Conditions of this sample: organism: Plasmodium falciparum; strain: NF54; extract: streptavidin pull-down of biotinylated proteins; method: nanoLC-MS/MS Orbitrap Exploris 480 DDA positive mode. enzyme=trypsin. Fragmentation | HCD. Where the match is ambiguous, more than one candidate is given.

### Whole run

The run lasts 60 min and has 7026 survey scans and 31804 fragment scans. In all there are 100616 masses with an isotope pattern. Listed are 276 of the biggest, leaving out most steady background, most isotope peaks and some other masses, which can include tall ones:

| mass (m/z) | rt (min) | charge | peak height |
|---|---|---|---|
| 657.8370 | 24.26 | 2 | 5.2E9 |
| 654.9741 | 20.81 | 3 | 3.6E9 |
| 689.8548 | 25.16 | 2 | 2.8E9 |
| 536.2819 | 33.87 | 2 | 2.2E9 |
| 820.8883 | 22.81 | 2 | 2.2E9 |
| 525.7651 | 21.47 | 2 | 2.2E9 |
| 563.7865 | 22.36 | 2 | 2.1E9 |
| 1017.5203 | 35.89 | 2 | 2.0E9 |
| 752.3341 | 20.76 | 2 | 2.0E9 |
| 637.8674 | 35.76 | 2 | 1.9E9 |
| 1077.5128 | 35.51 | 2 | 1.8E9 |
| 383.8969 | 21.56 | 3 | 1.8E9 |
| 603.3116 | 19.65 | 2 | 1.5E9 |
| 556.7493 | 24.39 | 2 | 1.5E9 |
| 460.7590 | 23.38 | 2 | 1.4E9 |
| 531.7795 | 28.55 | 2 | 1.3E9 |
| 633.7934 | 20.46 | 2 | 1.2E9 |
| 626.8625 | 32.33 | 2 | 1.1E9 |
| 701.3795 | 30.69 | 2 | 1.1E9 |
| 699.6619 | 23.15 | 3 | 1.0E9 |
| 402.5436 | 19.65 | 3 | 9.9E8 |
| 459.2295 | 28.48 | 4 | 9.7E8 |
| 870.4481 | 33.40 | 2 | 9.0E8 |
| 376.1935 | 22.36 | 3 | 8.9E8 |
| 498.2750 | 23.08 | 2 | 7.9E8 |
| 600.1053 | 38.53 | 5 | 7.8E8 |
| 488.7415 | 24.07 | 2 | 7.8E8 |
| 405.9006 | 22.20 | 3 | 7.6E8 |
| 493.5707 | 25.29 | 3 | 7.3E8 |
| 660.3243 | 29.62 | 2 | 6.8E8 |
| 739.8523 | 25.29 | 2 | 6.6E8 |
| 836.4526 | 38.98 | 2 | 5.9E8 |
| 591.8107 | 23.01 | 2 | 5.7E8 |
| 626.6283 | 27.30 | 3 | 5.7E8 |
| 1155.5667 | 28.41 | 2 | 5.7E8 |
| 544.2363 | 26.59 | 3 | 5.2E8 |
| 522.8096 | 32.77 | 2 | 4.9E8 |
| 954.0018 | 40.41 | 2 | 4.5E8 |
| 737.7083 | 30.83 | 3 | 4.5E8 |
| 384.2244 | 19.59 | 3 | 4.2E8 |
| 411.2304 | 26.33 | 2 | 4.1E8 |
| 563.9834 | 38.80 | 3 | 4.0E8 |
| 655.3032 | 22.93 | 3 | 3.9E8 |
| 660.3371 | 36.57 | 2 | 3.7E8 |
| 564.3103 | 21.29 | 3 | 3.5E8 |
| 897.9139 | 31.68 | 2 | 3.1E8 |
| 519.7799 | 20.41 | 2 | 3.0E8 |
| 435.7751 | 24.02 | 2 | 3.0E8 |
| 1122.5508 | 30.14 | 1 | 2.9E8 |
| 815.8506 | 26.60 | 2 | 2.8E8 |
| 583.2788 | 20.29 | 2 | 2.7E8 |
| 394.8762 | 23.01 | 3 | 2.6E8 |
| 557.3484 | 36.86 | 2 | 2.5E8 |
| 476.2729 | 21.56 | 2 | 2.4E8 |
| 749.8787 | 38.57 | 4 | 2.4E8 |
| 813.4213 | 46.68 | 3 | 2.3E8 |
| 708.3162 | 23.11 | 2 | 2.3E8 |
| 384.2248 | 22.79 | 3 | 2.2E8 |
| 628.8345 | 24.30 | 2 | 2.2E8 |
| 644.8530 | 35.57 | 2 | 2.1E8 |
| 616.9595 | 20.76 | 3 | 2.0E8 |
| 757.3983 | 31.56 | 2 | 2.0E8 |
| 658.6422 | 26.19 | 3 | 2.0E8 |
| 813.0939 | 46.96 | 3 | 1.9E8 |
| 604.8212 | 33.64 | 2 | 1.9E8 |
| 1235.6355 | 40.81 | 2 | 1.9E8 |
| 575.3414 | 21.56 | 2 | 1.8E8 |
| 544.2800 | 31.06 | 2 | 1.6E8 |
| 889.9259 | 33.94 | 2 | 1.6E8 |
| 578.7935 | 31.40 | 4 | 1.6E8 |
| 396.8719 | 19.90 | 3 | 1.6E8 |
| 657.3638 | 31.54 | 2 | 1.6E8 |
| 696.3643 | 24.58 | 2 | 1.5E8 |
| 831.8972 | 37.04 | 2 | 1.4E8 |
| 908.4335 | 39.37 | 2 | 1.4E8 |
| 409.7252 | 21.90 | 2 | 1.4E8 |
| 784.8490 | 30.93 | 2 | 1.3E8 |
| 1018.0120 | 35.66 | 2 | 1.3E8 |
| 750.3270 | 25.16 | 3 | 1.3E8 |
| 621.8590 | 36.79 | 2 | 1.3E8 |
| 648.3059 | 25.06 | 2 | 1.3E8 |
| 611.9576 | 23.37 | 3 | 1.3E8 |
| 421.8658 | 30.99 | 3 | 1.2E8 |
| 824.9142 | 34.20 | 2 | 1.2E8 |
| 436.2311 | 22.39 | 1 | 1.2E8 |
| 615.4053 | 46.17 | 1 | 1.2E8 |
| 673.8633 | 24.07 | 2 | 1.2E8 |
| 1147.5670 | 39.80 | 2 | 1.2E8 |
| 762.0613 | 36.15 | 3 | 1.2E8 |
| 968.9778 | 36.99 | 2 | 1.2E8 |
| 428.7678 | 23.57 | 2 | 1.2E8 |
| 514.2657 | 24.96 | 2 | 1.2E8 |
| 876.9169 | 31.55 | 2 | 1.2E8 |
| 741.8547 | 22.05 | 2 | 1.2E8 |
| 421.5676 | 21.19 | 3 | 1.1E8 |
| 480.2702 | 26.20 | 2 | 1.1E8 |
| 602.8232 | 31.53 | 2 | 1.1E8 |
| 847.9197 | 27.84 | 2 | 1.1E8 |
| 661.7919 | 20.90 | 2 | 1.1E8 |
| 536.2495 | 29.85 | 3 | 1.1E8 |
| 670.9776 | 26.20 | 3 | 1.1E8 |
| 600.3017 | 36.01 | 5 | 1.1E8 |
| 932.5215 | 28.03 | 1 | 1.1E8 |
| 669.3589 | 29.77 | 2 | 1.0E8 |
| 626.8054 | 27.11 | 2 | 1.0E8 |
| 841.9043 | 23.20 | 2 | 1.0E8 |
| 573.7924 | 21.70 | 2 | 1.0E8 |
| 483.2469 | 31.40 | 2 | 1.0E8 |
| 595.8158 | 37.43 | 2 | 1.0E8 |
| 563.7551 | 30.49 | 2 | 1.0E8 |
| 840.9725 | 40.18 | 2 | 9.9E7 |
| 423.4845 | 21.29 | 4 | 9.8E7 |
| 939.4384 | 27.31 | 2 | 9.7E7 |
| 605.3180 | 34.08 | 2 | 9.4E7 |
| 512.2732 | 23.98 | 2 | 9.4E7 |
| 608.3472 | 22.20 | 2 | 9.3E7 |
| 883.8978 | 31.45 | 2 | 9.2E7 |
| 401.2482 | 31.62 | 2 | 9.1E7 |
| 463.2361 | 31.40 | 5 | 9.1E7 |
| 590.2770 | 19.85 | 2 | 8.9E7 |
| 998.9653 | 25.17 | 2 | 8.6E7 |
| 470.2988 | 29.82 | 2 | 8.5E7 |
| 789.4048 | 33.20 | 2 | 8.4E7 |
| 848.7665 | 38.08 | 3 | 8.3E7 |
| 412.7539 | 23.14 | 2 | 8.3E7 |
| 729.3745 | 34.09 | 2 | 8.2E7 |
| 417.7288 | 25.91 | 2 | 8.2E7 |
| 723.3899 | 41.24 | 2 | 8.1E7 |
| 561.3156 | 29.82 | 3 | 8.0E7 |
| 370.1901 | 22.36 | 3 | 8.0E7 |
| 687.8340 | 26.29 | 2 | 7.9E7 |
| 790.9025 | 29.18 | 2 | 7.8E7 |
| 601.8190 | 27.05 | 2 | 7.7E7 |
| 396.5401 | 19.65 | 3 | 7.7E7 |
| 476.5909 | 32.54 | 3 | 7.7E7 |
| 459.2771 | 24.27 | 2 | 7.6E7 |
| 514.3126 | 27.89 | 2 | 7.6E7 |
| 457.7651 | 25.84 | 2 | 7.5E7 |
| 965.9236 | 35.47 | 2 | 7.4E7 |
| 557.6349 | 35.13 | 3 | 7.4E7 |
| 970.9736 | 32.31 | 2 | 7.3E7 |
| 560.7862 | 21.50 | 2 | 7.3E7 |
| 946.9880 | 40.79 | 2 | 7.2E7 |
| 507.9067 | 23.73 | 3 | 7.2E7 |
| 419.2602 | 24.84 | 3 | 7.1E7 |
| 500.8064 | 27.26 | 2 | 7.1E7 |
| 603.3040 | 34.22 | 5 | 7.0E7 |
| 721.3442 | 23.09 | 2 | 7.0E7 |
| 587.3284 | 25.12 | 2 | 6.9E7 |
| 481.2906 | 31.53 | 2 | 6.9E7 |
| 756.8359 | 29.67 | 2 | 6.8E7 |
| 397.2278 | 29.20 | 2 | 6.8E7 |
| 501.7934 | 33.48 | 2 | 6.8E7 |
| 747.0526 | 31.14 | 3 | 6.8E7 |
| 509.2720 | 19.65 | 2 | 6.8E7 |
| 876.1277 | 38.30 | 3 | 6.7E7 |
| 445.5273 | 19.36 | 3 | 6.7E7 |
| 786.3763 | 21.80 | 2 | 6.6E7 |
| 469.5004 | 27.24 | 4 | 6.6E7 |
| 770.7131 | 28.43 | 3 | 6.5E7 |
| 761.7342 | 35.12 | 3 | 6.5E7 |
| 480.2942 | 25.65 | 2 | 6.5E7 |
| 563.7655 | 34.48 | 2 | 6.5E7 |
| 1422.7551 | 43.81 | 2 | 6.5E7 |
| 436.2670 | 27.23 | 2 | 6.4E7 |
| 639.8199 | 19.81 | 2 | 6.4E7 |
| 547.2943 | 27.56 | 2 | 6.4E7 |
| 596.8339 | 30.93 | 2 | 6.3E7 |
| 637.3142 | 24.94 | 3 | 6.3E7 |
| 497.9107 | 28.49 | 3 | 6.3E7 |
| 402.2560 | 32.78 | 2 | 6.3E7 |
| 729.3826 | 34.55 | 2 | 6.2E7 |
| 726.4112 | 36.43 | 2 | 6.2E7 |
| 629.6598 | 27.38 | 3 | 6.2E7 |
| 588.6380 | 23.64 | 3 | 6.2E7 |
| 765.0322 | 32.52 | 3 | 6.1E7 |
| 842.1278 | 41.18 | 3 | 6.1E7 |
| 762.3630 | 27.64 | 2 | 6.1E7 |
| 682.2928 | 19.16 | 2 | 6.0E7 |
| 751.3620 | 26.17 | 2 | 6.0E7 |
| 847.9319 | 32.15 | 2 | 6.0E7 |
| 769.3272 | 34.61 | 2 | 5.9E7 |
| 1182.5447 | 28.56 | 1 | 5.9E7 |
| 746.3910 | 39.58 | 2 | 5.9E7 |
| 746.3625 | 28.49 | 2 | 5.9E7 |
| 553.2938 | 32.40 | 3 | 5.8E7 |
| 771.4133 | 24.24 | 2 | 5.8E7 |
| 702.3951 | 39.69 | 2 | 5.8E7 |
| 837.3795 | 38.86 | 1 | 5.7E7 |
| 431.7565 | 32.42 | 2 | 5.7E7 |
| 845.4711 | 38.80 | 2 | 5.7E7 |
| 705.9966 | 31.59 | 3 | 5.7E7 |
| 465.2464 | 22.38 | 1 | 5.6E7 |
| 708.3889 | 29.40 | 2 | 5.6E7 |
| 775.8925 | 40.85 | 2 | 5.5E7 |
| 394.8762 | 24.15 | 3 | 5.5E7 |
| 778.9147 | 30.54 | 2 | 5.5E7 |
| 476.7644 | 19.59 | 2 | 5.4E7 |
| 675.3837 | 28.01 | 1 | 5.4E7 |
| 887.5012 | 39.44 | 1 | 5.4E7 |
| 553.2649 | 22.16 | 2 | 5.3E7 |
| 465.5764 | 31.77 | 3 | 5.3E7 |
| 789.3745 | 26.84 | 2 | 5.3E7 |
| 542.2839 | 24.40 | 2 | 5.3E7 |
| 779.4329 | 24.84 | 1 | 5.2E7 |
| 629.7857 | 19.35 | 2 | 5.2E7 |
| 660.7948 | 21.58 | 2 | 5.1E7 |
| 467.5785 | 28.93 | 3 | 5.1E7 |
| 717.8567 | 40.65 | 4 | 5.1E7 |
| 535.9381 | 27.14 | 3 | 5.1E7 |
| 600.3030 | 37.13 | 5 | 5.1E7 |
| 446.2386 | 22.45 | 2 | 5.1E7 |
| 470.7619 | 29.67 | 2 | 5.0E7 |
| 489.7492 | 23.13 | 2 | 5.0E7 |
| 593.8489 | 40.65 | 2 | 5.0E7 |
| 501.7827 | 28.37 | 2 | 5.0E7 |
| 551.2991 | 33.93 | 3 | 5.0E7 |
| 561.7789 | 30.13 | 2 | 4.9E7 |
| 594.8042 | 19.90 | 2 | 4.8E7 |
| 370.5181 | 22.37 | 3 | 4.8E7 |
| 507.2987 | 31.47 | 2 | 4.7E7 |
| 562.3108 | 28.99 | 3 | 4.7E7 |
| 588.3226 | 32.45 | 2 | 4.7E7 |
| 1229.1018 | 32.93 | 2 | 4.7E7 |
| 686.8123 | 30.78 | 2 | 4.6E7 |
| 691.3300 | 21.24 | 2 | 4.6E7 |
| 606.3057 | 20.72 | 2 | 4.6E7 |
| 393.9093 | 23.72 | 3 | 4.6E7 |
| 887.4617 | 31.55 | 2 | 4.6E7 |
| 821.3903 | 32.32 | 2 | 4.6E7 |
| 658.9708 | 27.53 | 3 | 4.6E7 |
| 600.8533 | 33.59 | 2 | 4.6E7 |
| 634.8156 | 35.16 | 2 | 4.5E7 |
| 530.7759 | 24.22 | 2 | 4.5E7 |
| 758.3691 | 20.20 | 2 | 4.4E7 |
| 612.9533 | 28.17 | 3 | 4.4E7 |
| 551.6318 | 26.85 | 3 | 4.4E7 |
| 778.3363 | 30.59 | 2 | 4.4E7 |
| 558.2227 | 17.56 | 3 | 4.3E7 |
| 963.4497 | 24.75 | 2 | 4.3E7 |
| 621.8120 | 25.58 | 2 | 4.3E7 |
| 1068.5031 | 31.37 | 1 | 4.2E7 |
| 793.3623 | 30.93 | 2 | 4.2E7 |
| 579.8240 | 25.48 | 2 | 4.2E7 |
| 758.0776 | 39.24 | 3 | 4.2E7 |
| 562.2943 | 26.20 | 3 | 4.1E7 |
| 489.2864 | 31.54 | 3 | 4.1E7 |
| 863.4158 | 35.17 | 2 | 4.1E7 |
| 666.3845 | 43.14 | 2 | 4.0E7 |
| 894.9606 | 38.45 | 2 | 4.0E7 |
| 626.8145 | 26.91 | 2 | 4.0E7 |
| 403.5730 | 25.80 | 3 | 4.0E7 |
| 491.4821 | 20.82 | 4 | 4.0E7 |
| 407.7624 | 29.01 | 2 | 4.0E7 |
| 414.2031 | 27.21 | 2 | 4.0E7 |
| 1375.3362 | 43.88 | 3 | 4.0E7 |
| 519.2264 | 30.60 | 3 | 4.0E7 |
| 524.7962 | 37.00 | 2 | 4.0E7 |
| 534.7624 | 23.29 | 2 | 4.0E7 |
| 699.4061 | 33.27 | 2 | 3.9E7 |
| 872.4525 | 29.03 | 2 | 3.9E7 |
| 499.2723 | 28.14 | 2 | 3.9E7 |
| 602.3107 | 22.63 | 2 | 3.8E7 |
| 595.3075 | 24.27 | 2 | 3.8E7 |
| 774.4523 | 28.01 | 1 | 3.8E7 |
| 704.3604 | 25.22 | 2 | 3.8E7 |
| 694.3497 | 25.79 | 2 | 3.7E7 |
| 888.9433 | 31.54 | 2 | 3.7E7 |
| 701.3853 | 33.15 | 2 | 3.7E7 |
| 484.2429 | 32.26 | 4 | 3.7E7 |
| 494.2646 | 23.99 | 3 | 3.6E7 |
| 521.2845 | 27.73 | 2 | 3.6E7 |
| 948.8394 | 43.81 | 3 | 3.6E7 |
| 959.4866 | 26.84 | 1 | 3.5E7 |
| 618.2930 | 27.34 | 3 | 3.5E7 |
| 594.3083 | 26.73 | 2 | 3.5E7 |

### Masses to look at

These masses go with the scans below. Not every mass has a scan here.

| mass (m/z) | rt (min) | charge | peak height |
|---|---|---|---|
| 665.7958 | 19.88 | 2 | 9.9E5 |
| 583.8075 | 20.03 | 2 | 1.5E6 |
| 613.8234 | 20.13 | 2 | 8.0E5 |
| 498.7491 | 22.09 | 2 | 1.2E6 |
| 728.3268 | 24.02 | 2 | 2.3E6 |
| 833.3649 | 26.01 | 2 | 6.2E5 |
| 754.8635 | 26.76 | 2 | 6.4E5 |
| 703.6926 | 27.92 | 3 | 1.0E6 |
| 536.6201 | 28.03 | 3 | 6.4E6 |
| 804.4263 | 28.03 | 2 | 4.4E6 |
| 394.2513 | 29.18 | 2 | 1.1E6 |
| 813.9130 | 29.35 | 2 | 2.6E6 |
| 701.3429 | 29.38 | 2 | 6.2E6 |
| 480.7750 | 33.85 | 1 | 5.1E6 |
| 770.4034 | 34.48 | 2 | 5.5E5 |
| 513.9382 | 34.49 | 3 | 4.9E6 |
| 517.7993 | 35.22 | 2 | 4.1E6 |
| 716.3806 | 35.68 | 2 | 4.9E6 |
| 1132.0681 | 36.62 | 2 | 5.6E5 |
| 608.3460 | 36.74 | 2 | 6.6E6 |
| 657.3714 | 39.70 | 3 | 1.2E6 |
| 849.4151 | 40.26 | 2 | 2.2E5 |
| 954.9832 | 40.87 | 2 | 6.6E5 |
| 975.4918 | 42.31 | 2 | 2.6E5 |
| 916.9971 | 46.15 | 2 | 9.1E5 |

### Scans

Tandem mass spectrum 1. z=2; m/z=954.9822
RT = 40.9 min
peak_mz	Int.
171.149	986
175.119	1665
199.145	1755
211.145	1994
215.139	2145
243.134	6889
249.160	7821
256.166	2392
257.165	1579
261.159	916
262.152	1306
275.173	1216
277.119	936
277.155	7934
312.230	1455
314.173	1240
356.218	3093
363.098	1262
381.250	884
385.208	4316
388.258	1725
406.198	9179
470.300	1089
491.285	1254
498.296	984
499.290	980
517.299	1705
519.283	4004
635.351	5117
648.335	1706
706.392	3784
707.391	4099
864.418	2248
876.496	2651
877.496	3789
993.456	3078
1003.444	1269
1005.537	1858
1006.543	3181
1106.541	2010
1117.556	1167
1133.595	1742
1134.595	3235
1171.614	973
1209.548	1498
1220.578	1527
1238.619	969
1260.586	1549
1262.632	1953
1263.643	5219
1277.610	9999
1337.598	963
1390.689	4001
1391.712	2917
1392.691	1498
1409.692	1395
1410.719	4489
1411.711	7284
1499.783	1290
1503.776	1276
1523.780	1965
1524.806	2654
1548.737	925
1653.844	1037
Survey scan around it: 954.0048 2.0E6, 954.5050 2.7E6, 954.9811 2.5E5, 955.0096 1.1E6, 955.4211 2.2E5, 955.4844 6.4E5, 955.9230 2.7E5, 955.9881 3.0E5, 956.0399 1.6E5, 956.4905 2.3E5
Sequence: YLELIGNLESEMELQK, probability 0.90
Ion assignments: 1277.610 -> y11+; 406.198 -> b3+; 277.155 -> b2+; 249.160 -> a2+; 519.283 -> b4+; 1390.689 -> y12+; 356.218 -> int LEL; 993.456 -> y8+; 864.418 -> y7+; 1106.541 -> y9+; 388.258 -> y3+; 648.335 -> y5+; 517.299 -> y4+; 1260.586 -> y11-NH3+; 1220.578 -> y10+; 1392.691 -> b12+; 1503.776 -> y13+; 491.285 -> a4+; 275.173 -> y2+; 499.290 -> y4-H2O+
Probably co-isolated: AALELFEQEGLAPYLSR [z=2] - 175.119 -> y1+; 256.166 -> b3+; 262.152 -> y2+; 385.208 -> b4+; 498.296 -> b5+; 635.351 -> y5+; 706.392 -> y6+; 876.496 -> y8+; 1005.537 -> y9+; 1133.595 -> y10+; 1262.632 -> y11+

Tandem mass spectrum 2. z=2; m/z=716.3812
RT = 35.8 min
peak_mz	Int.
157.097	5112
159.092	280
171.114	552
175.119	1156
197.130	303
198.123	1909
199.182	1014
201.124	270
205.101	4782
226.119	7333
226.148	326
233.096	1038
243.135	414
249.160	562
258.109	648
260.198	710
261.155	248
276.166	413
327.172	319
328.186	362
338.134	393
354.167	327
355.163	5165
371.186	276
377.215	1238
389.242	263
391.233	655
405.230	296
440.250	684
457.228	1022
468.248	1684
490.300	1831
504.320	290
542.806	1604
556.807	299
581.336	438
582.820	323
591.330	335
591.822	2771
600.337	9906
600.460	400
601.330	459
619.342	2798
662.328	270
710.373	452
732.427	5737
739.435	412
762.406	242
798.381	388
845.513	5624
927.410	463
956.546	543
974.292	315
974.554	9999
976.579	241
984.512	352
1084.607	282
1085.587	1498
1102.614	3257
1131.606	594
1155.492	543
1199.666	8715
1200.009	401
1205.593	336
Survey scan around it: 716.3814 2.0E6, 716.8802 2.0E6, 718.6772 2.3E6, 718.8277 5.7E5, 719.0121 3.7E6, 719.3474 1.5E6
Sequence: TMPQEILELTTR, probability 0.99
Ion assignments: 974.554 -> y8+; 600.337 -> y10++; 1199.666 -> y10+; 226.119 -> int PQ; 732.427 -> y6+; 845.513 -> y7+; 355.163 -> int PQE; 205.101 -> a2+; 1102.614 -> y9+; 619.342 -> y5+; 591.822 -> y10-NH3++; 198.123 -> int PQ-CO; 490.300 -> y4+; 468.248 -> int PQEI; 542.806 -> y9-H2O++; 1085.587 -> y9-NH3+; 377.215 -> y3+; 175.119 -> y1+; 233.096 -> b2+; 258.109 -> int QE; 956.546 -> y8-H2O+; 601.330 -> y5-H2O+; 710.373 -> int PQEILE; 243.135 -> int EI; 276.166 -> y2+; 591.330 -> y10-H2O++; 1084.607 -> y9-H2O+

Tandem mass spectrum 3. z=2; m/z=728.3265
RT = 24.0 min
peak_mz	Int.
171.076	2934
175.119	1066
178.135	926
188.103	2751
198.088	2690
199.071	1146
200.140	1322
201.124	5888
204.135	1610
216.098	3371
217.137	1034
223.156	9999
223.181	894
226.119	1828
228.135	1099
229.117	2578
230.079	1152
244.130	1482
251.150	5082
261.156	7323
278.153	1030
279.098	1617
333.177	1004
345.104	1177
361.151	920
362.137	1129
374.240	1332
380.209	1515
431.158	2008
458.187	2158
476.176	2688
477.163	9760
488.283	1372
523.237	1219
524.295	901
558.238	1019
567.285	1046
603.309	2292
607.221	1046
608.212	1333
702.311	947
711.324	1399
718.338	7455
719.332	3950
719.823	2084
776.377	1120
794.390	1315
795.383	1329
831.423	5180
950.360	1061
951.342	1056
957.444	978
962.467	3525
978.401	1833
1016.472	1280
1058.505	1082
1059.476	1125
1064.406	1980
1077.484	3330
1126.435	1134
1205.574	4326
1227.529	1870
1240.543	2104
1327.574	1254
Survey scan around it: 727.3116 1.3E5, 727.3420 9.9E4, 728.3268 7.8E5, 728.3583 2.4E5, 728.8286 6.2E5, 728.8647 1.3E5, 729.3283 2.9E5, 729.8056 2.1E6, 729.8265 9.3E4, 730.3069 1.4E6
Sequence: QSYDMIDDNINK, probability 0.99
Ion assignments: 477.163 -> b4-NH3+; 718.338 -> y6+; 261.156 -> y2+; 201.124 -> int ID-CO; 831.423 -> y7+; 962.467 -> y8+; 216.098 -> b2+; 1077.484 -> y9+; 188.103 -> a2+; 198.088 -> b2-H2O+; 476.176 -> b4-H2O+; 229.117 -> int ID; 603.309 -> y5+; 458.187 -> int IDDN; 1240.543 -> y10+; 1064.406 -> b9-H2O+; 279.098 -> int YD; 244.130 -> y2-NH3+; 488.283 -> y4+; 374.240 -> y3+; 200.140 -> int NI-CO; 1327.574 -> y11+; 345.104 -> int DDN; 230.079 -> int DN; 199.071 -> b2-NH3+; 362.137 -> b3-NH3+; 1059.476 -> y9-H2O+; 228.135 -> int NI; 950.360 -> b8-H2O+; 951.342 -> b8-NH3+; 607.221 -> b5-H2O+; 361.151 -> b3-H2O+

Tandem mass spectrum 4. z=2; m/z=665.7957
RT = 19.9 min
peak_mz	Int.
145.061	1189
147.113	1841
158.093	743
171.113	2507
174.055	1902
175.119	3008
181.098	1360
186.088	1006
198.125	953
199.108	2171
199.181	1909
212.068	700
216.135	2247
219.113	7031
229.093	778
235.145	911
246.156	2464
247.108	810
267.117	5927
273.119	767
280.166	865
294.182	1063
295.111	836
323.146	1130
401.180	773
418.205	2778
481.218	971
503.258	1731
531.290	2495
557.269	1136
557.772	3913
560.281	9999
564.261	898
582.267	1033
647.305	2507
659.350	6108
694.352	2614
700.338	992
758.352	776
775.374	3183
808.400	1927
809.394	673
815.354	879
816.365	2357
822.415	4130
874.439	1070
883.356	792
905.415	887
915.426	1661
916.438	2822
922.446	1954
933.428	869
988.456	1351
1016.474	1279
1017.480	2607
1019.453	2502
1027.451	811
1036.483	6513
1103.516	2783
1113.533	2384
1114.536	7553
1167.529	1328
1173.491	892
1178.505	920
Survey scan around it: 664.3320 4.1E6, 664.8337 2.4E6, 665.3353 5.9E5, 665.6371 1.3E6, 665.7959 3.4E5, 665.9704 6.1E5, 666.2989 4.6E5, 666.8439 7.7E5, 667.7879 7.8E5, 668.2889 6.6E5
Sequence: YMNNNYINER, probability 0.99
Ion assignments: 1036.483 -> y8+; 267.117 -> a2+; 175.119 -> y1+; 418.205 -> y3+; 694.352 -> y5+; 1019.453 -> y8-NH3+; 531.290 -> y4+; 922.446 -> y7+; 808.400 -> y6+; 1167.529 -> y9+; 905.415 -> y7-NH3+; 295.111 -> b2+; 401.180 -> y3-NH3+; 158.093 -> y1-NH3+

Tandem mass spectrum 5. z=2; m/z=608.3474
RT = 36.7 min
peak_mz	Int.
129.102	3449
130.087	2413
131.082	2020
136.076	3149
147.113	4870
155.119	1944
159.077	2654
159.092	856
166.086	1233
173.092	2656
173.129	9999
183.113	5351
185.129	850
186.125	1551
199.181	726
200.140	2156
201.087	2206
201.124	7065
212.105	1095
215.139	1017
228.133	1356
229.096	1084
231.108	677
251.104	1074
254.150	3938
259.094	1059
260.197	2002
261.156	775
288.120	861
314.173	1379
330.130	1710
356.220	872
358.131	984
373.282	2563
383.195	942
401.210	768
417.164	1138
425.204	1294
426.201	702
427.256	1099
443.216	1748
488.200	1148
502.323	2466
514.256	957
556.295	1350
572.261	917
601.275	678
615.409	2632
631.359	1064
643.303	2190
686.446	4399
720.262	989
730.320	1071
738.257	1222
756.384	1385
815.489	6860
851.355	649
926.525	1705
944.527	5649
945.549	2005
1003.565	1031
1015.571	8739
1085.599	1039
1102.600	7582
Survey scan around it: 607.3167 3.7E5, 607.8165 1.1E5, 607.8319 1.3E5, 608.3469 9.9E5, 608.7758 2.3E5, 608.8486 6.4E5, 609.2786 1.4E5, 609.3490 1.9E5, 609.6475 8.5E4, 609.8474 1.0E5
Sequence: LSAEEALEILK, probability 0.99
Ion assignments: 173.129 -> a2+; 1015.571 -> y9+; 1102.600 -> y10+; 201.124 -> b2+; 815.489 -> y7+; 944.527 -> y8+; 183.113 -> b2-H2O+; 147.113 -> y1+; 686.446 -> y6+; 254.150 -> b3-H2O+; 129.102 -> y1-H2O+; 173.092 -> int AE-CO; 159.077 -> int SA; 615.409 -> y5+; 373.282 -> y3+; 502.323 -> y4+; 130.087 -> y1-NH3+; 201.087 -> int AE; 131.082 -> int SA-CO; 260.197 -> y2+; 443.216 -> int EEAL; 330.130 -> int AEE; 926.525 -> y8-H2O+; 314.173 -> int EAL; 417.164 -> int SAEE; 427.256 -> int ALEI; 259.094 -> int EE; 383.195 -> b4-H2O+; 356.220 -> int LEI; 288.120 -> int SAE; 185.129 -> int AL; 401.210 -> b4+; 601.275 -> b6+

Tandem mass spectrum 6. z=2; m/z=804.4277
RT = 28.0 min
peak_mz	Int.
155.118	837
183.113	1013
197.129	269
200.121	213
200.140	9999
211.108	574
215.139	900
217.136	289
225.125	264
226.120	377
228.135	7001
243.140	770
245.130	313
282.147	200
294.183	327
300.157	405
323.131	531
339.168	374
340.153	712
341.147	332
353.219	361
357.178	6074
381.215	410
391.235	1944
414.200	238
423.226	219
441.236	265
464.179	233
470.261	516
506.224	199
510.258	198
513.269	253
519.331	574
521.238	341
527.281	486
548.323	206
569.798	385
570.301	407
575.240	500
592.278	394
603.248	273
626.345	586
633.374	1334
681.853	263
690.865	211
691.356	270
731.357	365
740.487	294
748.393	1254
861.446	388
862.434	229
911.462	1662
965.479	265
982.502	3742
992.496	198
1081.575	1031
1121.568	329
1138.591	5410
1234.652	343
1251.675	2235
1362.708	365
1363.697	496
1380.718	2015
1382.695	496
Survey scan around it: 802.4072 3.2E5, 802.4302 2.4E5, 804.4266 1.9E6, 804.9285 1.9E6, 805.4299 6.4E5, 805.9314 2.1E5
Sequence: NIEIGVAYDNKPFK, probability 0.99
Ion assignments: 200.140 -> a2+; 228.135 -> b2+; 357.178 -> b3+; 1138.591 -> y10+; 982.502 -> y8+; 1251.675 -> y11+; 1380.718 -> y12+; 391.235 -> y3+; 911.462 -> y7+; 633.374 -> y5+; 748.393 -> y6+; 1081.575 -> y9+; 340.153 -> b3-NH3+; 626.345 -> b6+; 519.331 -> y4+; 211.108 -> b2-NH3+; 470.261 -> b4+; 1363.697 -> y12-NH3+; 527.281 -> b5+; 570.301 -> y10++ isotope; 300.157 -> int EIG; 569.798 -> y10++; 339.168 -> b3-H2O+; 1362.708 -> y12-H2O+; 1234.652 -> y11-NH3+; 521.238 -> int YDNK; 1121.568 -> y10-NH3+; 294.183 -> y2+; 245.130 -> int PF; 217.136 -> int PF-CO; 965.479 -> y8-NH3+; 681.853 -> y12-H2O++; 464.179 -> int AYDN; 690.865 -> y12++; 282.147 -> int EIG-H2O; 510.258 -> b5-NH3+

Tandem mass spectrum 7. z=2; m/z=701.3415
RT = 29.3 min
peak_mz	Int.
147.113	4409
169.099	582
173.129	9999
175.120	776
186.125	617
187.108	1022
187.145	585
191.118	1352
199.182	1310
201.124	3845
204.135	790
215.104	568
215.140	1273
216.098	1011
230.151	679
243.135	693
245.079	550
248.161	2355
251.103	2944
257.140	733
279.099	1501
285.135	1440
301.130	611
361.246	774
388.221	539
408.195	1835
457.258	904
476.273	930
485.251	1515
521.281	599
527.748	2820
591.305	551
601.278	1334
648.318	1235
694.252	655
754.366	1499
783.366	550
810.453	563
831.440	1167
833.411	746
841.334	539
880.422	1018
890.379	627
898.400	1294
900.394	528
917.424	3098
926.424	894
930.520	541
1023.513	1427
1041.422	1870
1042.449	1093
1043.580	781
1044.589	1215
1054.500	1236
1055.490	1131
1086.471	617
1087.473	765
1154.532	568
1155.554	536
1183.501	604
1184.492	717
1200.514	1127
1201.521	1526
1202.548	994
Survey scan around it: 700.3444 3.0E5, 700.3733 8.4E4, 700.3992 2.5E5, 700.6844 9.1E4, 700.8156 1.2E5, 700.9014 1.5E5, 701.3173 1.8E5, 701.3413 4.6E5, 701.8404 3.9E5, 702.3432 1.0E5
Sequence: SLFHYYDDLTK, probability 0.99
Ion assignments: 173.129 -> a2+; 147.113 -> y1+; 201.124 -> b2+; 917.424 -> y7+; 251.103 -> int YD-CO; 527.748 -> y8++; 248.161 -> y2+; 1041.422 -> b8+; 485.251 -> b4+; 279.099 -> int YD; 754.366 -> y6+; 285.135 -> int FH; 601.278 -> y9++; 215.140 -> int LT; 1054.500 -> y8+; 648.318 -> b5+; 476.273 -> y4+; 457.258 -> a4+; 361.246 -> y3+; 257.140 -> int FH-CO; 230.151 -> y2-H2O+; 301.130 -> int HY; 187.145 -> int LT-CO; 1154.532 -> b9+; 591.305 -> y5+; 900.394 -> y7-NH3+

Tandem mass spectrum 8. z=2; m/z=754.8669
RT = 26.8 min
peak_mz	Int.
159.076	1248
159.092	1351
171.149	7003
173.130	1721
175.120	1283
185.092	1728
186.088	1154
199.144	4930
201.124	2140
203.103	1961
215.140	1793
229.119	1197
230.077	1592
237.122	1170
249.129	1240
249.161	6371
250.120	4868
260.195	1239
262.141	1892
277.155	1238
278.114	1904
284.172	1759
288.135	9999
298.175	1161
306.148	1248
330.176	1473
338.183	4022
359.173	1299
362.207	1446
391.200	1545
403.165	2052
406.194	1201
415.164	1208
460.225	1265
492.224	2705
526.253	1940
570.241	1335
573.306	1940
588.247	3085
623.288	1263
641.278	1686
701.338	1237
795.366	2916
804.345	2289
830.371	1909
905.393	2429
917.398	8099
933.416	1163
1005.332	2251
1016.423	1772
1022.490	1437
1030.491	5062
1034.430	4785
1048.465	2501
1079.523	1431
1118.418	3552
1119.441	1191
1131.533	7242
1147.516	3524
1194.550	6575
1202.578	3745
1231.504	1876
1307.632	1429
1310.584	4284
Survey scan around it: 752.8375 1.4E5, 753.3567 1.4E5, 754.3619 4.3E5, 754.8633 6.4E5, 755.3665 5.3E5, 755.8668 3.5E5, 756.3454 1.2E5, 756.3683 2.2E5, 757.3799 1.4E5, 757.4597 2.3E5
Sequence: VVYIETYDTYDK, probability 0.99
Ion assignments: 171.149 -> a2+; 199.144 -> b2+; 1034.430 -> y8+; 1310.584 -> y10+; 1147.516 -> y9+; 905.393 -> y7+; 804.345 -> y6+; 526.253 -> y4+; 262.141 -> y2+; 1016.423 -> y8-H2O+; 641.278 -> y5+; 362.207 -> b3+

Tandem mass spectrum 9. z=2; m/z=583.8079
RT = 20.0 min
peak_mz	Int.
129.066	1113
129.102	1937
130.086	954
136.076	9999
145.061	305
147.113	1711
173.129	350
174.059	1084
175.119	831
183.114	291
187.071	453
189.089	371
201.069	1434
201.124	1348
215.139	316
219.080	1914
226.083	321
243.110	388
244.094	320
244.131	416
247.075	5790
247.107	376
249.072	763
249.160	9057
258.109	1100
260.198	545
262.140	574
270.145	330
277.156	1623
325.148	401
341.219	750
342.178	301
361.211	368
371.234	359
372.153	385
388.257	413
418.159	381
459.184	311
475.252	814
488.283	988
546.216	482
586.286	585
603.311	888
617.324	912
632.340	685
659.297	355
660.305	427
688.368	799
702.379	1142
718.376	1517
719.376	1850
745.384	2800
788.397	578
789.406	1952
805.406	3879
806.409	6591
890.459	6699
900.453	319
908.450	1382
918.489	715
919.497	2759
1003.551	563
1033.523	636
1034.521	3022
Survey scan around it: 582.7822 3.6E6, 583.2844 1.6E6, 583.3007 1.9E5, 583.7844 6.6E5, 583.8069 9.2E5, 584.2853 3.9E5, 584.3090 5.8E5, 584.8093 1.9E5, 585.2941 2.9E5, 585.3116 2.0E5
Sequence: YITSVQNVDK, probability 0.99
Ion assignments: 136.076 -> imm. Y; 249.160 -> a2+; 890.459 -> y8+; 806.409 -> b7+; 789.406 -> y7+; 129.102 -> y1-H2O+; 147.113 -> y1+; 277.156 -> b2+; 702.379 -> y6+; 130.086 -> y1-NH3+; 603.311 -> y5+; 475.252 -> y4+; 586.286 -> y5-NH3+; 788.397 -> b7-H2O+; 262.140 -> y2+; 1003.551 -> y9+; 244.131 -> y2-H2O+; 243.110 -> int QN; 189.089 -> int TS; 361.211 -> y3+; 215.139 -> int IT; 342.178 -> int VQN

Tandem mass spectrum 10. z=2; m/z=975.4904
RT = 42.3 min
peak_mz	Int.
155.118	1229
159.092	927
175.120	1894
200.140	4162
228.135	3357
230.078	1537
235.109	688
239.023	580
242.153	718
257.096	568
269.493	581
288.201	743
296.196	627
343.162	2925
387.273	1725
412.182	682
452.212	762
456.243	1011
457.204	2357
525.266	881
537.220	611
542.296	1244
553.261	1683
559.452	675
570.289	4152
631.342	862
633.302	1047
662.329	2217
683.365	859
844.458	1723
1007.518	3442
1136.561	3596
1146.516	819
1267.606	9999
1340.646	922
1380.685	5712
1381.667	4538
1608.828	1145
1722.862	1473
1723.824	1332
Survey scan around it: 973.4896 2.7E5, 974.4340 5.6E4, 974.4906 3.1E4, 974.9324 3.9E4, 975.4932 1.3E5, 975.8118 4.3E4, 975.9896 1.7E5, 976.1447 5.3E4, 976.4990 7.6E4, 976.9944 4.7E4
Sequence: NIDNLIMEYNVEDVLR, probability 0.99
Ion assignments: 1267.606 -> y10+; 1380.685 -> y11+; 200.140 -> a2+; 570.289 -> b5+; 1136.561 -> y9+; 1007.518 -> y8+; 228.135 -> b2+; 343.162 -> b3+; 457.204 -> b4+; 175.120 -> y1+; 387.273 -> y3+; 844.458 -> y7+; 553.261 -> b5-NH3+; 230.078 -> int DN; 542.296 -> a5+; 456.243 -> int IDNL; 631.342 -> y5+; 683.365 -> b6+; 288.201 -> y2+

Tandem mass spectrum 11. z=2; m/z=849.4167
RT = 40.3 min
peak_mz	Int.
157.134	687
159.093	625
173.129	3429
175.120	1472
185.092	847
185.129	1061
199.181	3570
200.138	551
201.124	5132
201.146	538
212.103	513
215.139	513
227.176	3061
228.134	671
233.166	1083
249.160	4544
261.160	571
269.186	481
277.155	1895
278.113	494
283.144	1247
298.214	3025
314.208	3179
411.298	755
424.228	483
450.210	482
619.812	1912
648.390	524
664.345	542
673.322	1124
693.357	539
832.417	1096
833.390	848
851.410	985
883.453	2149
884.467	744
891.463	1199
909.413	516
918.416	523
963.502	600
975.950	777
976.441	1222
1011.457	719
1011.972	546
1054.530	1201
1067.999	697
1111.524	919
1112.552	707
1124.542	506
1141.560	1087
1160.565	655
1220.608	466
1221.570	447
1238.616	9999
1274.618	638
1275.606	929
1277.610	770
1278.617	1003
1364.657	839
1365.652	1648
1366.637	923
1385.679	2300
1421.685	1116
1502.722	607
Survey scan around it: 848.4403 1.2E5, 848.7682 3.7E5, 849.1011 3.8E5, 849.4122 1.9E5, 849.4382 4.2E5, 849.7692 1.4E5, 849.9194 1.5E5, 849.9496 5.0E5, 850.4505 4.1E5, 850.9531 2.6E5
Sequence: YIFYNNPISEYFK, probability 0.99
Ion assignments: 249.160 -> a2+; 883.453 -> y7+; 277.155 -> b2+; 673.322 -> y5+; 1421.685 -> y11+; 1111.524 -> y9+; 1112.552 -> b9+; 1274.618 -> y10+; 424.228 -> b3+

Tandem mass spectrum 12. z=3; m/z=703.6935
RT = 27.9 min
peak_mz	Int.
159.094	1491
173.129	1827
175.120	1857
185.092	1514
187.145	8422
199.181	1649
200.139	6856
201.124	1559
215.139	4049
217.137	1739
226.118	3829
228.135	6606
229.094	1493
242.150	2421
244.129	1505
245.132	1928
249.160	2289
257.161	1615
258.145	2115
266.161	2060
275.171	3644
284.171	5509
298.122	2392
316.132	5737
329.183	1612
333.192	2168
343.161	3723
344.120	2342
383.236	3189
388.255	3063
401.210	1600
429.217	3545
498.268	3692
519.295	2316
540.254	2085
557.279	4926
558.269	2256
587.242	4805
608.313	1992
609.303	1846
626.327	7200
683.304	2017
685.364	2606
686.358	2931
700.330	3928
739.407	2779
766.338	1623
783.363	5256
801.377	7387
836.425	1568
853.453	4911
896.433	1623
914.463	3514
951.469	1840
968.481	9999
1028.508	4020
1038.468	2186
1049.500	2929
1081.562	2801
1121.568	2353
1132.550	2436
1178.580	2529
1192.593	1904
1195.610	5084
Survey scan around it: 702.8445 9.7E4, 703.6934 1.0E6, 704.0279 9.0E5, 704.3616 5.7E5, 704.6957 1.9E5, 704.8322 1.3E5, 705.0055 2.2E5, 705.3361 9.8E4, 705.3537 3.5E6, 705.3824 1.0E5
Sequence: DKNNDITINLDNIQDVHK, probability 0.99
Ion assignments: 968.481 -> y8+; 187.145 -> int IT-CO; 801.377 -> b7+; 626.327 -> y5+; 200.139 -> int IN-CO; 228.135 -> int IN; 284.171 -> y2+; 783.363 -> b7-H2O+; 1195.610 -> y10+; 853.453 -> y7+; 587.242 -> b5+; 215.139 -> int IT; 1028.508 -> b9+; 700.330 -> b6+; 226.118 -> b2-H2O+; 343.161 -> int NDI; 498.268 -> y4+; 914.463 -> b8+; 383.236 -> y3+; 1081.562 -> y9+; 739.407 -> y6+; 1178.580 -> y10-NH3+; 242.150 -> int IQ; 344.120 -> int NND; 266.161 -> y2-H2O+; 683.304 -> b6-NH3+; 608.313 -> y5-H2O+; 609.303 -> y5-NH3+; 951.469 -> y8-NH3+; 896.433 -> b8-H2O+; 329.183 -> int TIN; 836.425 -> y7-NH3+; 244.129 -> b2+; 229.094 -> int NN

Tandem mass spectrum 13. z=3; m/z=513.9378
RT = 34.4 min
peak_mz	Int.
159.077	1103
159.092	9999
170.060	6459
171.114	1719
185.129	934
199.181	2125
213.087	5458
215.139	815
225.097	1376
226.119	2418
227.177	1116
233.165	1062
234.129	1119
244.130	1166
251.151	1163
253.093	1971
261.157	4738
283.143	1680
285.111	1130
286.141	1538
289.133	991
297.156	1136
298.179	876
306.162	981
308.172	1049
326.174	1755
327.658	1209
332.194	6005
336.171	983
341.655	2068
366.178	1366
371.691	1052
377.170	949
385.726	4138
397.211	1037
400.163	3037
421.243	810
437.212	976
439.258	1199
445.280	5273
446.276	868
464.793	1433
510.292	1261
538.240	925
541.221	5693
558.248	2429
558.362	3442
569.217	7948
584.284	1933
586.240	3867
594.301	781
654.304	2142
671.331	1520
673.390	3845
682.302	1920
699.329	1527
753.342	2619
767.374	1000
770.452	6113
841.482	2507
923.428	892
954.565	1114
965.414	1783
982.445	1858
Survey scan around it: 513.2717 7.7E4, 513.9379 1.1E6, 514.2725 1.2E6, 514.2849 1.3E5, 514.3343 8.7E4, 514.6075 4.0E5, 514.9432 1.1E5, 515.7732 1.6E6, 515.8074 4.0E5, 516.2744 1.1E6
Sequence: WFDHIAPDILANK, probability 0.99
Ion assignments: 159.092 -> imm. W; 332.194 -> y3+; 445.280 -> y4+; 261.157 -> y2+; 385.726 -> y7++; 586.240 -> b4+; 673.390 -> y6+; 558.362 -> y5+; 400.163 -> int FDH; 841.482 -> y8+; 558.248 -> a4+; 982.445 -> b8+; 326.174 -> int PDI; 699.329 -> b5+; 671.331 -> a5+; 366.178 -> int DHI; 510.292 -> int PDILA; 439.258 -> int PDIL; 244.130 -> y2-NH3+; 954.565 -> y9+; 397.211 -> int IAPD; 306.162 -> a2+; 437.212 -> int DHIA; 421.243 -> y8++

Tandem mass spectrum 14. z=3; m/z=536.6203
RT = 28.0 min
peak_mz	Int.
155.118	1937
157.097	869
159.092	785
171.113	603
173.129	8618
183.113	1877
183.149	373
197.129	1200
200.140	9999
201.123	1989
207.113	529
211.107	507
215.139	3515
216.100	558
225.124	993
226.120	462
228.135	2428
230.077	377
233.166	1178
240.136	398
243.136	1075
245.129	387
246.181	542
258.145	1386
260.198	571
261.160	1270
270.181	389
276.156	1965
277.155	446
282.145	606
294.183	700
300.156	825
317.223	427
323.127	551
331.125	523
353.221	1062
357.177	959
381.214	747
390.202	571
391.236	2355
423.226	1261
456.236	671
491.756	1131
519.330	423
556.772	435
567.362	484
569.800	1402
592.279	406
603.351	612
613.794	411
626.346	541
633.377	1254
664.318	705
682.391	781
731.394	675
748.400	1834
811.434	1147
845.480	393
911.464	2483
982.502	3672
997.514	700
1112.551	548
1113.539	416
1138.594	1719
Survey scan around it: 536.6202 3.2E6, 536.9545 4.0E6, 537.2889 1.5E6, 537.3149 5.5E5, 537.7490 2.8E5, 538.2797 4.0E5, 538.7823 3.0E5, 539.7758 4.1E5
The same neutral mass as scan 6, at another charge and at about the same time. The peaks in common include that scan's y3+, y4+, y5+, y6+, y7+, y8+, y10+ and y10++.
Sequence: NIEIGVAYDNKPFK, probability 0.99
Ion assignments: 200.140 -> a2+; 982.502 -> y8+; 215.139 -> int IE-CO; 911.464 -> y7+; 228.135 -> b2+; 391.236 -> y3+; 748.400 -> y6+; 1138.594 -> y10+; 569.800 -> y10++; 633.377 -> y5+; 491.756 -> y8++; 243.136 -> int IE; 225.124 -> int IE-H2O; 357.177 -> b3+; 157.097 -> int GV; 300.156 -> int EIG; 294.183 -> y2+; 456.236 -> y7++; 282.145 -> int EIG-H2O; 171.113 -> int IG; 626.346 -> b6+; 211.107 -> b2-NH3+; 277.155 -> y2-NH3+; 519.330 -> y4+; 270.181 -> int IGV; 245.129 -> int PF; 230.077 -> int DN

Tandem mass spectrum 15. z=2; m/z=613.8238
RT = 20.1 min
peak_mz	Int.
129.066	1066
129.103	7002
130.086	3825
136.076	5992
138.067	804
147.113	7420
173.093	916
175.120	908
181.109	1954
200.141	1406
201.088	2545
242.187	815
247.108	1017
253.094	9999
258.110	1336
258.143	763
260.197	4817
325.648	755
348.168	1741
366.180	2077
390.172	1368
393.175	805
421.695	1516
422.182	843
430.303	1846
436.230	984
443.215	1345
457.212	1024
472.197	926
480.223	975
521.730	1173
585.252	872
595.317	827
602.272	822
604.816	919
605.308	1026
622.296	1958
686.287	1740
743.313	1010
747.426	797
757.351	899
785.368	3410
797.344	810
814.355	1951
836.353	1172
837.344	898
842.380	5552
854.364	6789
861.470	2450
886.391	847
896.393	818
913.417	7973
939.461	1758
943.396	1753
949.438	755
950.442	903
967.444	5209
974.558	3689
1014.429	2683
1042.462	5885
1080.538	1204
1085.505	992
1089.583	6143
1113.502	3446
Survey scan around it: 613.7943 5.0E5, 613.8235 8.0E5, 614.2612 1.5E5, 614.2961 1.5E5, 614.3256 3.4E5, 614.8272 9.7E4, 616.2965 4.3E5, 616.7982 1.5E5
Sequence: HDINSTEGIIK, probability 0.99
Ion assignments: 253.094 -> b2+; 147.113 -> y1+; 129.103 -> y1-H2O+; 854.364 -> b8+; 1089.583 -> y10+; 967.444 -> b9+; 260.197 -> y2+; 130.086 -> y1-NH3+; 974.558 -> y9+; 861.470 -> y8+; 366.180 -> b3+; 430.303 -> y4+; 939.461 -> a9+; 348.168 -> b3-H2O+; 390.172 -> b7-H2O++; 1080.538 -> b10+; 836.353 -> b8-H2O+; 605.308 -> p-NH3++; 480.223 -> b4+; 604.816 -> p-H2O++; 950.442 -> b9-H2O+ isotope; 837.344 -> b8-NH3+; 242.187 -> y2-H2O+; 797.344 -> b7+; 747.426 -> y7+; 325.648 -> b6-H2O++; 949.438 -> b9-H2O+

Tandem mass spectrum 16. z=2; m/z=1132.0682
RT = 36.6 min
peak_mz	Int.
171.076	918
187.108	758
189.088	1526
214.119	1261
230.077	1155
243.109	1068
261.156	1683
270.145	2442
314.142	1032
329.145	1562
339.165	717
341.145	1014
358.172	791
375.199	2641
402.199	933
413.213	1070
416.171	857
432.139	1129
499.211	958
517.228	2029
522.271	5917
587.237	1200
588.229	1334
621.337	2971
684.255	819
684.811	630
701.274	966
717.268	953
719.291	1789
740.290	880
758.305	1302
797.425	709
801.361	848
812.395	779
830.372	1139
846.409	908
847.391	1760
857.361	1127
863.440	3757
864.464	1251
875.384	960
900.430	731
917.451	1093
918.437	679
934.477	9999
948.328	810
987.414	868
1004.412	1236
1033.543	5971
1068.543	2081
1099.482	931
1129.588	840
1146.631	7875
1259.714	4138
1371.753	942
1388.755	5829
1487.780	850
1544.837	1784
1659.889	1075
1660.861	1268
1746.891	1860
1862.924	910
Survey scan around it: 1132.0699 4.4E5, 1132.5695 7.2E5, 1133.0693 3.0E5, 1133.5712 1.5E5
Sequence: TSVNDSDGVEILVANQVFNNK, probability 0.99
Ion assignments: 934.477 -> y8+; 1146.631 -> y10+; 1033.543 -> y9+; 522.271 -> y4+; 1388.755 -> y12+; 1259.714 -> y11+; 863.440 -> y7+; 621.337 -> y5+; 375.199 -> y3+; 270.145 -> b3-H2O+; 517.228 -> b5+; 1746.891 -> y16+; 719.291 -> b7+; 1544.837 -> y14+; 261.156 -> y2+; 329.145 -> int VND; 189.088 -> b2+; 758.305 -> b8-H2O+; 214.119 -> int VN; 1004.412 -> b10+; 587.237 -> b6-NH3+; 230.077 -> int ND; 432.139 -> int NDSD; 857.361 -> b9-H2O+; 917.451 -> y8-NH3+; 1659.889 -> y15+; 413.213 -> int VANQ; 243.109 -> int NQ; 701.274 -> b7-H2O+; 875.384 -> b9+; 499.211 -> b5-H2O+; 402.199 -> b4+; 1099.482 -> b11-H2O+; 171.076 -> b2-H2O+; 846.409 -> y7-NH3+; 358.172 -> y3-NH3+; 187.108 -> int SV

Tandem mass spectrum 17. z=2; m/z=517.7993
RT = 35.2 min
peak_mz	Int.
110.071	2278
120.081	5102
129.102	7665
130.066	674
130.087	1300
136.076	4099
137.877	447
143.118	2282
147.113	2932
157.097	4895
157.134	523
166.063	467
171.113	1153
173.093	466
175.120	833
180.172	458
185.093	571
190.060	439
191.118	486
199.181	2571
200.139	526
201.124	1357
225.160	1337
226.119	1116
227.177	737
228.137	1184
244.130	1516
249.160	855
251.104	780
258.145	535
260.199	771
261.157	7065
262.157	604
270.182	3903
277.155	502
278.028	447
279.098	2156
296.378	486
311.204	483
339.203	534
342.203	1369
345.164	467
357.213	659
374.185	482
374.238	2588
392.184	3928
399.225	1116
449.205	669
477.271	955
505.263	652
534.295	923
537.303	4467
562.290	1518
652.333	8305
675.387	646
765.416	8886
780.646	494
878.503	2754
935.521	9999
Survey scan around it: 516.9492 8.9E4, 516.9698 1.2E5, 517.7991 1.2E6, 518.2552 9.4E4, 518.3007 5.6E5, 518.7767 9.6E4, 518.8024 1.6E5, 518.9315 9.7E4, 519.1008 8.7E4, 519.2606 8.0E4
Sequence: VGLLDYLNK, probability 0.99
Ion assignments: 935.521 -> y8+; 765.416 -> y6+; 652.333 -> y5+; 129.102 -> a2+; 261.157 -> y2+; 157.097 -> b2+; 537.303 -> y4+; 136.076 -> imm. Y; 392.184 -> int LDY; 270.182 -> b3+; 147.113 -> y1+; 878.503 -> y7+; 374.238 -> y3+; 199.181 -> int LL-CO; 143.118 -> int GL-CO; 279.098 -> int DY; 244.130 -> y2-NH3+; 342.203 -> int LLD; 130.087 -> y1-NH3+; 228.137 -> int LN; 171.113 -> int GL; 399.225 -> int GLLD; 249.160 -> int YL-CO; 251.104 -> int DY-CO; 227.177 -> int LL; 357.213 -> y3-NH3+; 505.263 -> int LLDY; 200.139 -> int LN-CO; 277.155 -> int YL

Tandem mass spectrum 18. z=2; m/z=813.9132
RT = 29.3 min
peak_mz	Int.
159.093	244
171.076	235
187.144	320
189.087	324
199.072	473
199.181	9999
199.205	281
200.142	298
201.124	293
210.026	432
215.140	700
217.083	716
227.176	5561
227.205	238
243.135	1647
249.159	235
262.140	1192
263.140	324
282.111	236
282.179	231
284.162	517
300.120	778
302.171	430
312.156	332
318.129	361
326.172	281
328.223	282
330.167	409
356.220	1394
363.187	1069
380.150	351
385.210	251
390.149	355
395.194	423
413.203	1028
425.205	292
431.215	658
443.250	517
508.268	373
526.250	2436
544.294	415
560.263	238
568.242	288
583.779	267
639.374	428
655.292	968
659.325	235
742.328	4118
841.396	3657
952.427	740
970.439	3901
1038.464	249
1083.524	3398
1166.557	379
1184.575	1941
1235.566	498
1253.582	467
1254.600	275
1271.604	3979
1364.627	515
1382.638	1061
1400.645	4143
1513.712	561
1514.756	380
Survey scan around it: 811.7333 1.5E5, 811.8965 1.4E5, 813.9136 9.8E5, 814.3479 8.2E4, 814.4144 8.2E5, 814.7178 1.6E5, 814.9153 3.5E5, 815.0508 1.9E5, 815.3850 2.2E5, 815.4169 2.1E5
Sequence: LLESTLEVSEYTDK, probability 0.99
Ion assignments: 199.181 -> a2+; 227.176 -> b2+; 1400.645 -> y12+; 742.328 -> y6+; 1271.604 -> y11+; 970.439 -> y8+; 841.396 -> y7+; 1083.524 -> y9+; 526.250 -> y4+; 1184.575 -> y10+; 243.135 -> int LE; 356.220 -> b3+; 262.140 -> y2+; 363.187 -> y3+; 1382.638 -> y12-H2O+; 655.292 -> y5+; 300.120 -> int EST-H2O; 952.427 -> y8-H2O+; 217.083 -> int ES; 215.140 -> int TL; 431.215 -> int LEST; 284.162 -> int STL-H2O; 443.250 -> b4+; 199.072 -> int ES-H2O; 1253.582 -> y11-H2O+; 302.171 -> int STL; 639.374 -> b6-H2O+; 544.294 -> b5+; 330.167 -> int LES; 1166.557 -> y10-H2O+; 318.129 -> int EST; 312.156 -> int LES-H2O; 189.087 -> int ST; 187.144 -> int TL-CO; 328.223 -> a3+; 583.779 -> y10-H2O++; 171.076 -> int ST-H2O

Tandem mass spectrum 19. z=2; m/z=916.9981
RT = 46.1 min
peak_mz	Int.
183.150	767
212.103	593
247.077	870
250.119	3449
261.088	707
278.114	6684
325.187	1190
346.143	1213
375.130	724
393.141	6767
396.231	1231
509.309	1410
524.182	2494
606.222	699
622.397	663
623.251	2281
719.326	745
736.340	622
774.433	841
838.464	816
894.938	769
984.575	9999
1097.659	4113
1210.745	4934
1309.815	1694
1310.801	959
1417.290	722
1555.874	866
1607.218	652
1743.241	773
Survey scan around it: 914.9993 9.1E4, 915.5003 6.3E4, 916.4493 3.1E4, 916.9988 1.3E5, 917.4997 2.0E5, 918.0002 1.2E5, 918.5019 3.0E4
Sequence: NYDMVILPINALSELK, probability 0.90
Ion assignments: 984.575 -> y9+; 393.141 -> b3+; 278.114 -> b2+; 1210.745 -> y11+; 1097.659 -> y10+; 250.119 -> a2+; 524.182 -> b4+; 623.251 -> b5+; 1309.815 -> y12+; 509.309 -> int PINAL; 346.143 -> int DMV; 325.187 -> int PIN; 247.077 -> int DM; 1555.874 -> y14+; 774.433 -> y7+; 375.130 -> b3-H2O+; 261.088 -> b2-NH3+; 606.222 -> b5-NH3+; 736.340 -> b6+

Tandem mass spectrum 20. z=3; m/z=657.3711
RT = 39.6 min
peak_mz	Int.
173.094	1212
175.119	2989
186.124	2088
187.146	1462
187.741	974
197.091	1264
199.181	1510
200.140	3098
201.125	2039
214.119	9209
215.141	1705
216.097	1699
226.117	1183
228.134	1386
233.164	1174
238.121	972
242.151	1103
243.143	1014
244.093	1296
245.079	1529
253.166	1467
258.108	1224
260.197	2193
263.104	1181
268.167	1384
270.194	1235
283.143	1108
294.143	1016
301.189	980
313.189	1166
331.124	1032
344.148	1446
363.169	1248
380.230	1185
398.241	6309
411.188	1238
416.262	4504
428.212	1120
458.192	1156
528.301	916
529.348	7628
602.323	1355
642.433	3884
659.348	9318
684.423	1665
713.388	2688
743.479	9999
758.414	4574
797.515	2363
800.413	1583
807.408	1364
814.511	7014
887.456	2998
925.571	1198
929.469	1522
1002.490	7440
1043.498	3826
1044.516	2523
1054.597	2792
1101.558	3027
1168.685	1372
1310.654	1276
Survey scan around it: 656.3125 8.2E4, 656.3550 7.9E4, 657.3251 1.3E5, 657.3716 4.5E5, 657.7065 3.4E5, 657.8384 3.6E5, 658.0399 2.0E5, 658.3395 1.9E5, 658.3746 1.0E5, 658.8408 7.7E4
Sequence: NKLDEISENLATIIIQR, probability 0.99
Ion assignments: 743.479 -> y6+; 529.348 -> y4+; 814.511 -> y7+; 416.262 -> y3+; 642.433 -> y5+; 1043.498 -> b9+; 175.119 -> y1+; 713.388 -> b6+; 800.413 -> b7+; 929.469 -> b8+; 1310.654 -> b12-H2O+; 226.117 -> b2-NH3+; 428.212 -> int ENLA; 331.124 -> int SEN; 243.143 -> b2+

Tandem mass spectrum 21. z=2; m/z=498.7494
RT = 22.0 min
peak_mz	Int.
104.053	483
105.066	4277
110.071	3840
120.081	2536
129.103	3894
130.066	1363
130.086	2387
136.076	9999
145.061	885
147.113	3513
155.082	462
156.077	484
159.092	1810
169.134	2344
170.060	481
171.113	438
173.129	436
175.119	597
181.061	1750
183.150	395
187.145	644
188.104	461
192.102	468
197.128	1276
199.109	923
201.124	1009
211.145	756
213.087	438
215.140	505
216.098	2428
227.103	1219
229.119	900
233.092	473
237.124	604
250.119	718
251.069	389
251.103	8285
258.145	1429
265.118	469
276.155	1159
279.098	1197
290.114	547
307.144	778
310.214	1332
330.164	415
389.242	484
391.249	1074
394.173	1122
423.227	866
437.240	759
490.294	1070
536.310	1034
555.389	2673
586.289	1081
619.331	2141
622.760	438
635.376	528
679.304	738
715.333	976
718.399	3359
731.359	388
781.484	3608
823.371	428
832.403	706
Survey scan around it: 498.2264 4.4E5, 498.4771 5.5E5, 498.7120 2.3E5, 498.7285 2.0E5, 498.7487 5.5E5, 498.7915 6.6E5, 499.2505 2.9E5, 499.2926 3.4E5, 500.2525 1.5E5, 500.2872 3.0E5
Sequence: DYVETLEK, probability 0.99
Ion assignments: 136.076 -> imm. Y; 251.103 -> a2+; 129.103 -> y1-H2O+; 147.113 -> y1+; 718.399 -> y6+; 130.086 -> y1-NH3+; 619.331 -> y5+; 258.145 -> y2-H2O+; 279.098 -> b2+; 276.155 -> y2+; 389.242 -> y3+; 330.164 -> int VET

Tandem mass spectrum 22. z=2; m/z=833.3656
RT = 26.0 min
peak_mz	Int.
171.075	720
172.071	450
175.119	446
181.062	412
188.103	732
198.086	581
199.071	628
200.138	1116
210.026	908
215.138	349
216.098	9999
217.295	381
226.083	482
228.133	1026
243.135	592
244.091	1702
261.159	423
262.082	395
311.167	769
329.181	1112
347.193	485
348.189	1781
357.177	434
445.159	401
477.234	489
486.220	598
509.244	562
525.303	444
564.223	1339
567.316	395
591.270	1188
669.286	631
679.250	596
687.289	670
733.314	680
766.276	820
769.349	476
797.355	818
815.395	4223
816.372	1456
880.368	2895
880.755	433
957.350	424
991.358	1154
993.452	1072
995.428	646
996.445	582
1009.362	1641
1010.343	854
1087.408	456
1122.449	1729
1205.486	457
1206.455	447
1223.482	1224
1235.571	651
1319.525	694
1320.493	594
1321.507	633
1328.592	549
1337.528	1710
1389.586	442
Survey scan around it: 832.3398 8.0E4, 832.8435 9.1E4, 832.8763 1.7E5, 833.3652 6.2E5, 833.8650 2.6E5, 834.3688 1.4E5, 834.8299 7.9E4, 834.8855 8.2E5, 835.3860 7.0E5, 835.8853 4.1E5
Sequence: TNINTLENSDHTC(+57.02)F, probability 0.99
Ion assignments: 216.098 -> b2+; 1122.449 -> y9+; 1337.528 -> y11+; 244.091 -> int EN; 1009.362 -> y8+; 564.223 -> y4+; 1223.482 -> y10+; 991.358 -> y8-H2O+; 200.138 -> int NI-CO; 329.181 -> b3+; 228.133 -> int NI; 766.276 -> y6+; 311.167 -> b3-H2O+; 188.103 -> a2+; 1319.525 -> y11-H2O+; 1321.507 -> y11-NH3+ isotope; 669.286 -> y11++; 199.071 -> b2-NH3+; 679.250 -> y5+; 1320.493 -> y11-NH3+; 243.135 -> int LE; 198.086 -> b2-H2O+; 226.083 -> int EN-H2O; 1205.486 -> y10-H2O+; 1206.455 -> y10-NH3+; 357.177 -> int LEN; 215.138 -> int TL

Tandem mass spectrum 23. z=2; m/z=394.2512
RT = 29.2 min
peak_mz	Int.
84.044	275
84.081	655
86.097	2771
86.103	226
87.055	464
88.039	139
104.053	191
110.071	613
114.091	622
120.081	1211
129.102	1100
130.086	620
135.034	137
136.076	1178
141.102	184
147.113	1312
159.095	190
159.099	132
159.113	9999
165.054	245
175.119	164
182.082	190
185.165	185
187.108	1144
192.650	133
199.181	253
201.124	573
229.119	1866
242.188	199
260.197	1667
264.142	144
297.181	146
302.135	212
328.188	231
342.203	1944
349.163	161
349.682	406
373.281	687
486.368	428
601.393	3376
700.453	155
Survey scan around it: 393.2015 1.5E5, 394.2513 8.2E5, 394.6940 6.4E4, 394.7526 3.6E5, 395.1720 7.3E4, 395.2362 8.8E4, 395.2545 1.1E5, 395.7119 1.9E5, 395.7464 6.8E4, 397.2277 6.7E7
Sequence: SVDLLLK, probability 0.75; else SVDILIK, probability 0.20
Ion assignments for the first candidate: 159.113 -> a2+; 601.393 -> y5+; 86.097 -> imm. L/I; 342.203 -> int DLL; 229.119 -> int DL; 260.197 -> y2+; 147.113 -> y1+; 187.108 -> b2+; 129.102 -> y1-H2O+; 373.281 -> y3+; 84.081 -> imm. K-NH3; 130.086 -> y1-NH3+; 201.124 -> int DL-CO; 486.368 -> y4+; 328.188 -> int VDL; 302.135 -> b3+; 242.188 -> y2-H2O+; 88.039 -> imm. D

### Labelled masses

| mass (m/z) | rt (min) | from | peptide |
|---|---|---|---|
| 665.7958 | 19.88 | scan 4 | YMNNNYINER |
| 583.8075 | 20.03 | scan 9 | YITSVQNVDK |
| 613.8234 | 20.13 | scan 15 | HDINSTEGIIK |
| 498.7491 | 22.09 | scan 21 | DYVETLEK |
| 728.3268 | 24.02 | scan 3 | QSYDMIDDNINK |
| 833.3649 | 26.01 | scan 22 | TNINTLENSDHTC(+57.02)F |
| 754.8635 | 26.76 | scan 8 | VVYIETYDTYDK |
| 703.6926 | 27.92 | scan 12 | DKNNDITINLDNIQDVHK |
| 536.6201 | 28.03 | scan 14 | NIEIGVAYDNKPFK |
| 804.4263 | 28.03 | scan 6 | NIEIGVAYDNKPFK |
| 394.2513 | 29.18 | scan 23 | SVDLLLK (I or L uncertain) |
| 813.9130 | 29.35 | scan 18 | LLESTLEVSEYTDK |
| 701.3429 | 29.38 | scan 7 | SLFHYYDDLTK |
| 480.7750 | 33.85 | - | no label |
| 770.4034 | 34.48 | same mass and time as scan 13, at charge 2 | WFDHIAPDILANK |
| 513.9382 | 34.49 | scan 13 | WFDHIAPDILANK |
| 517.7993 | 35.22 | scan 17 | VGLLDYLNK |
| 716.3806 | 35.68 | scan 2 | TMPQEILELTTR |
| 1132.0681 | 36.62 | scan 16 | TSVNDSDGVEILVANQVFNNK |
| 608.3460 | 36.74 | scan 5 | LSAEEALEILK |
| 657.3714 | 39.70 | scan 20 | NKLDEISENLATIIIQR |
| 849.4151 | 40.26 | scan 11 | YIFYNNPISEYFK |
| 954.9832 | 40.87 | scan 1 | YLELIGNLESEMELQK |
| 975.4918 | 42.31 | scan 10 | NIDNLIMEYNVEDVLR |
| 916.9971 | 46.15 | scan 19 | NYDMVILPINALSELK |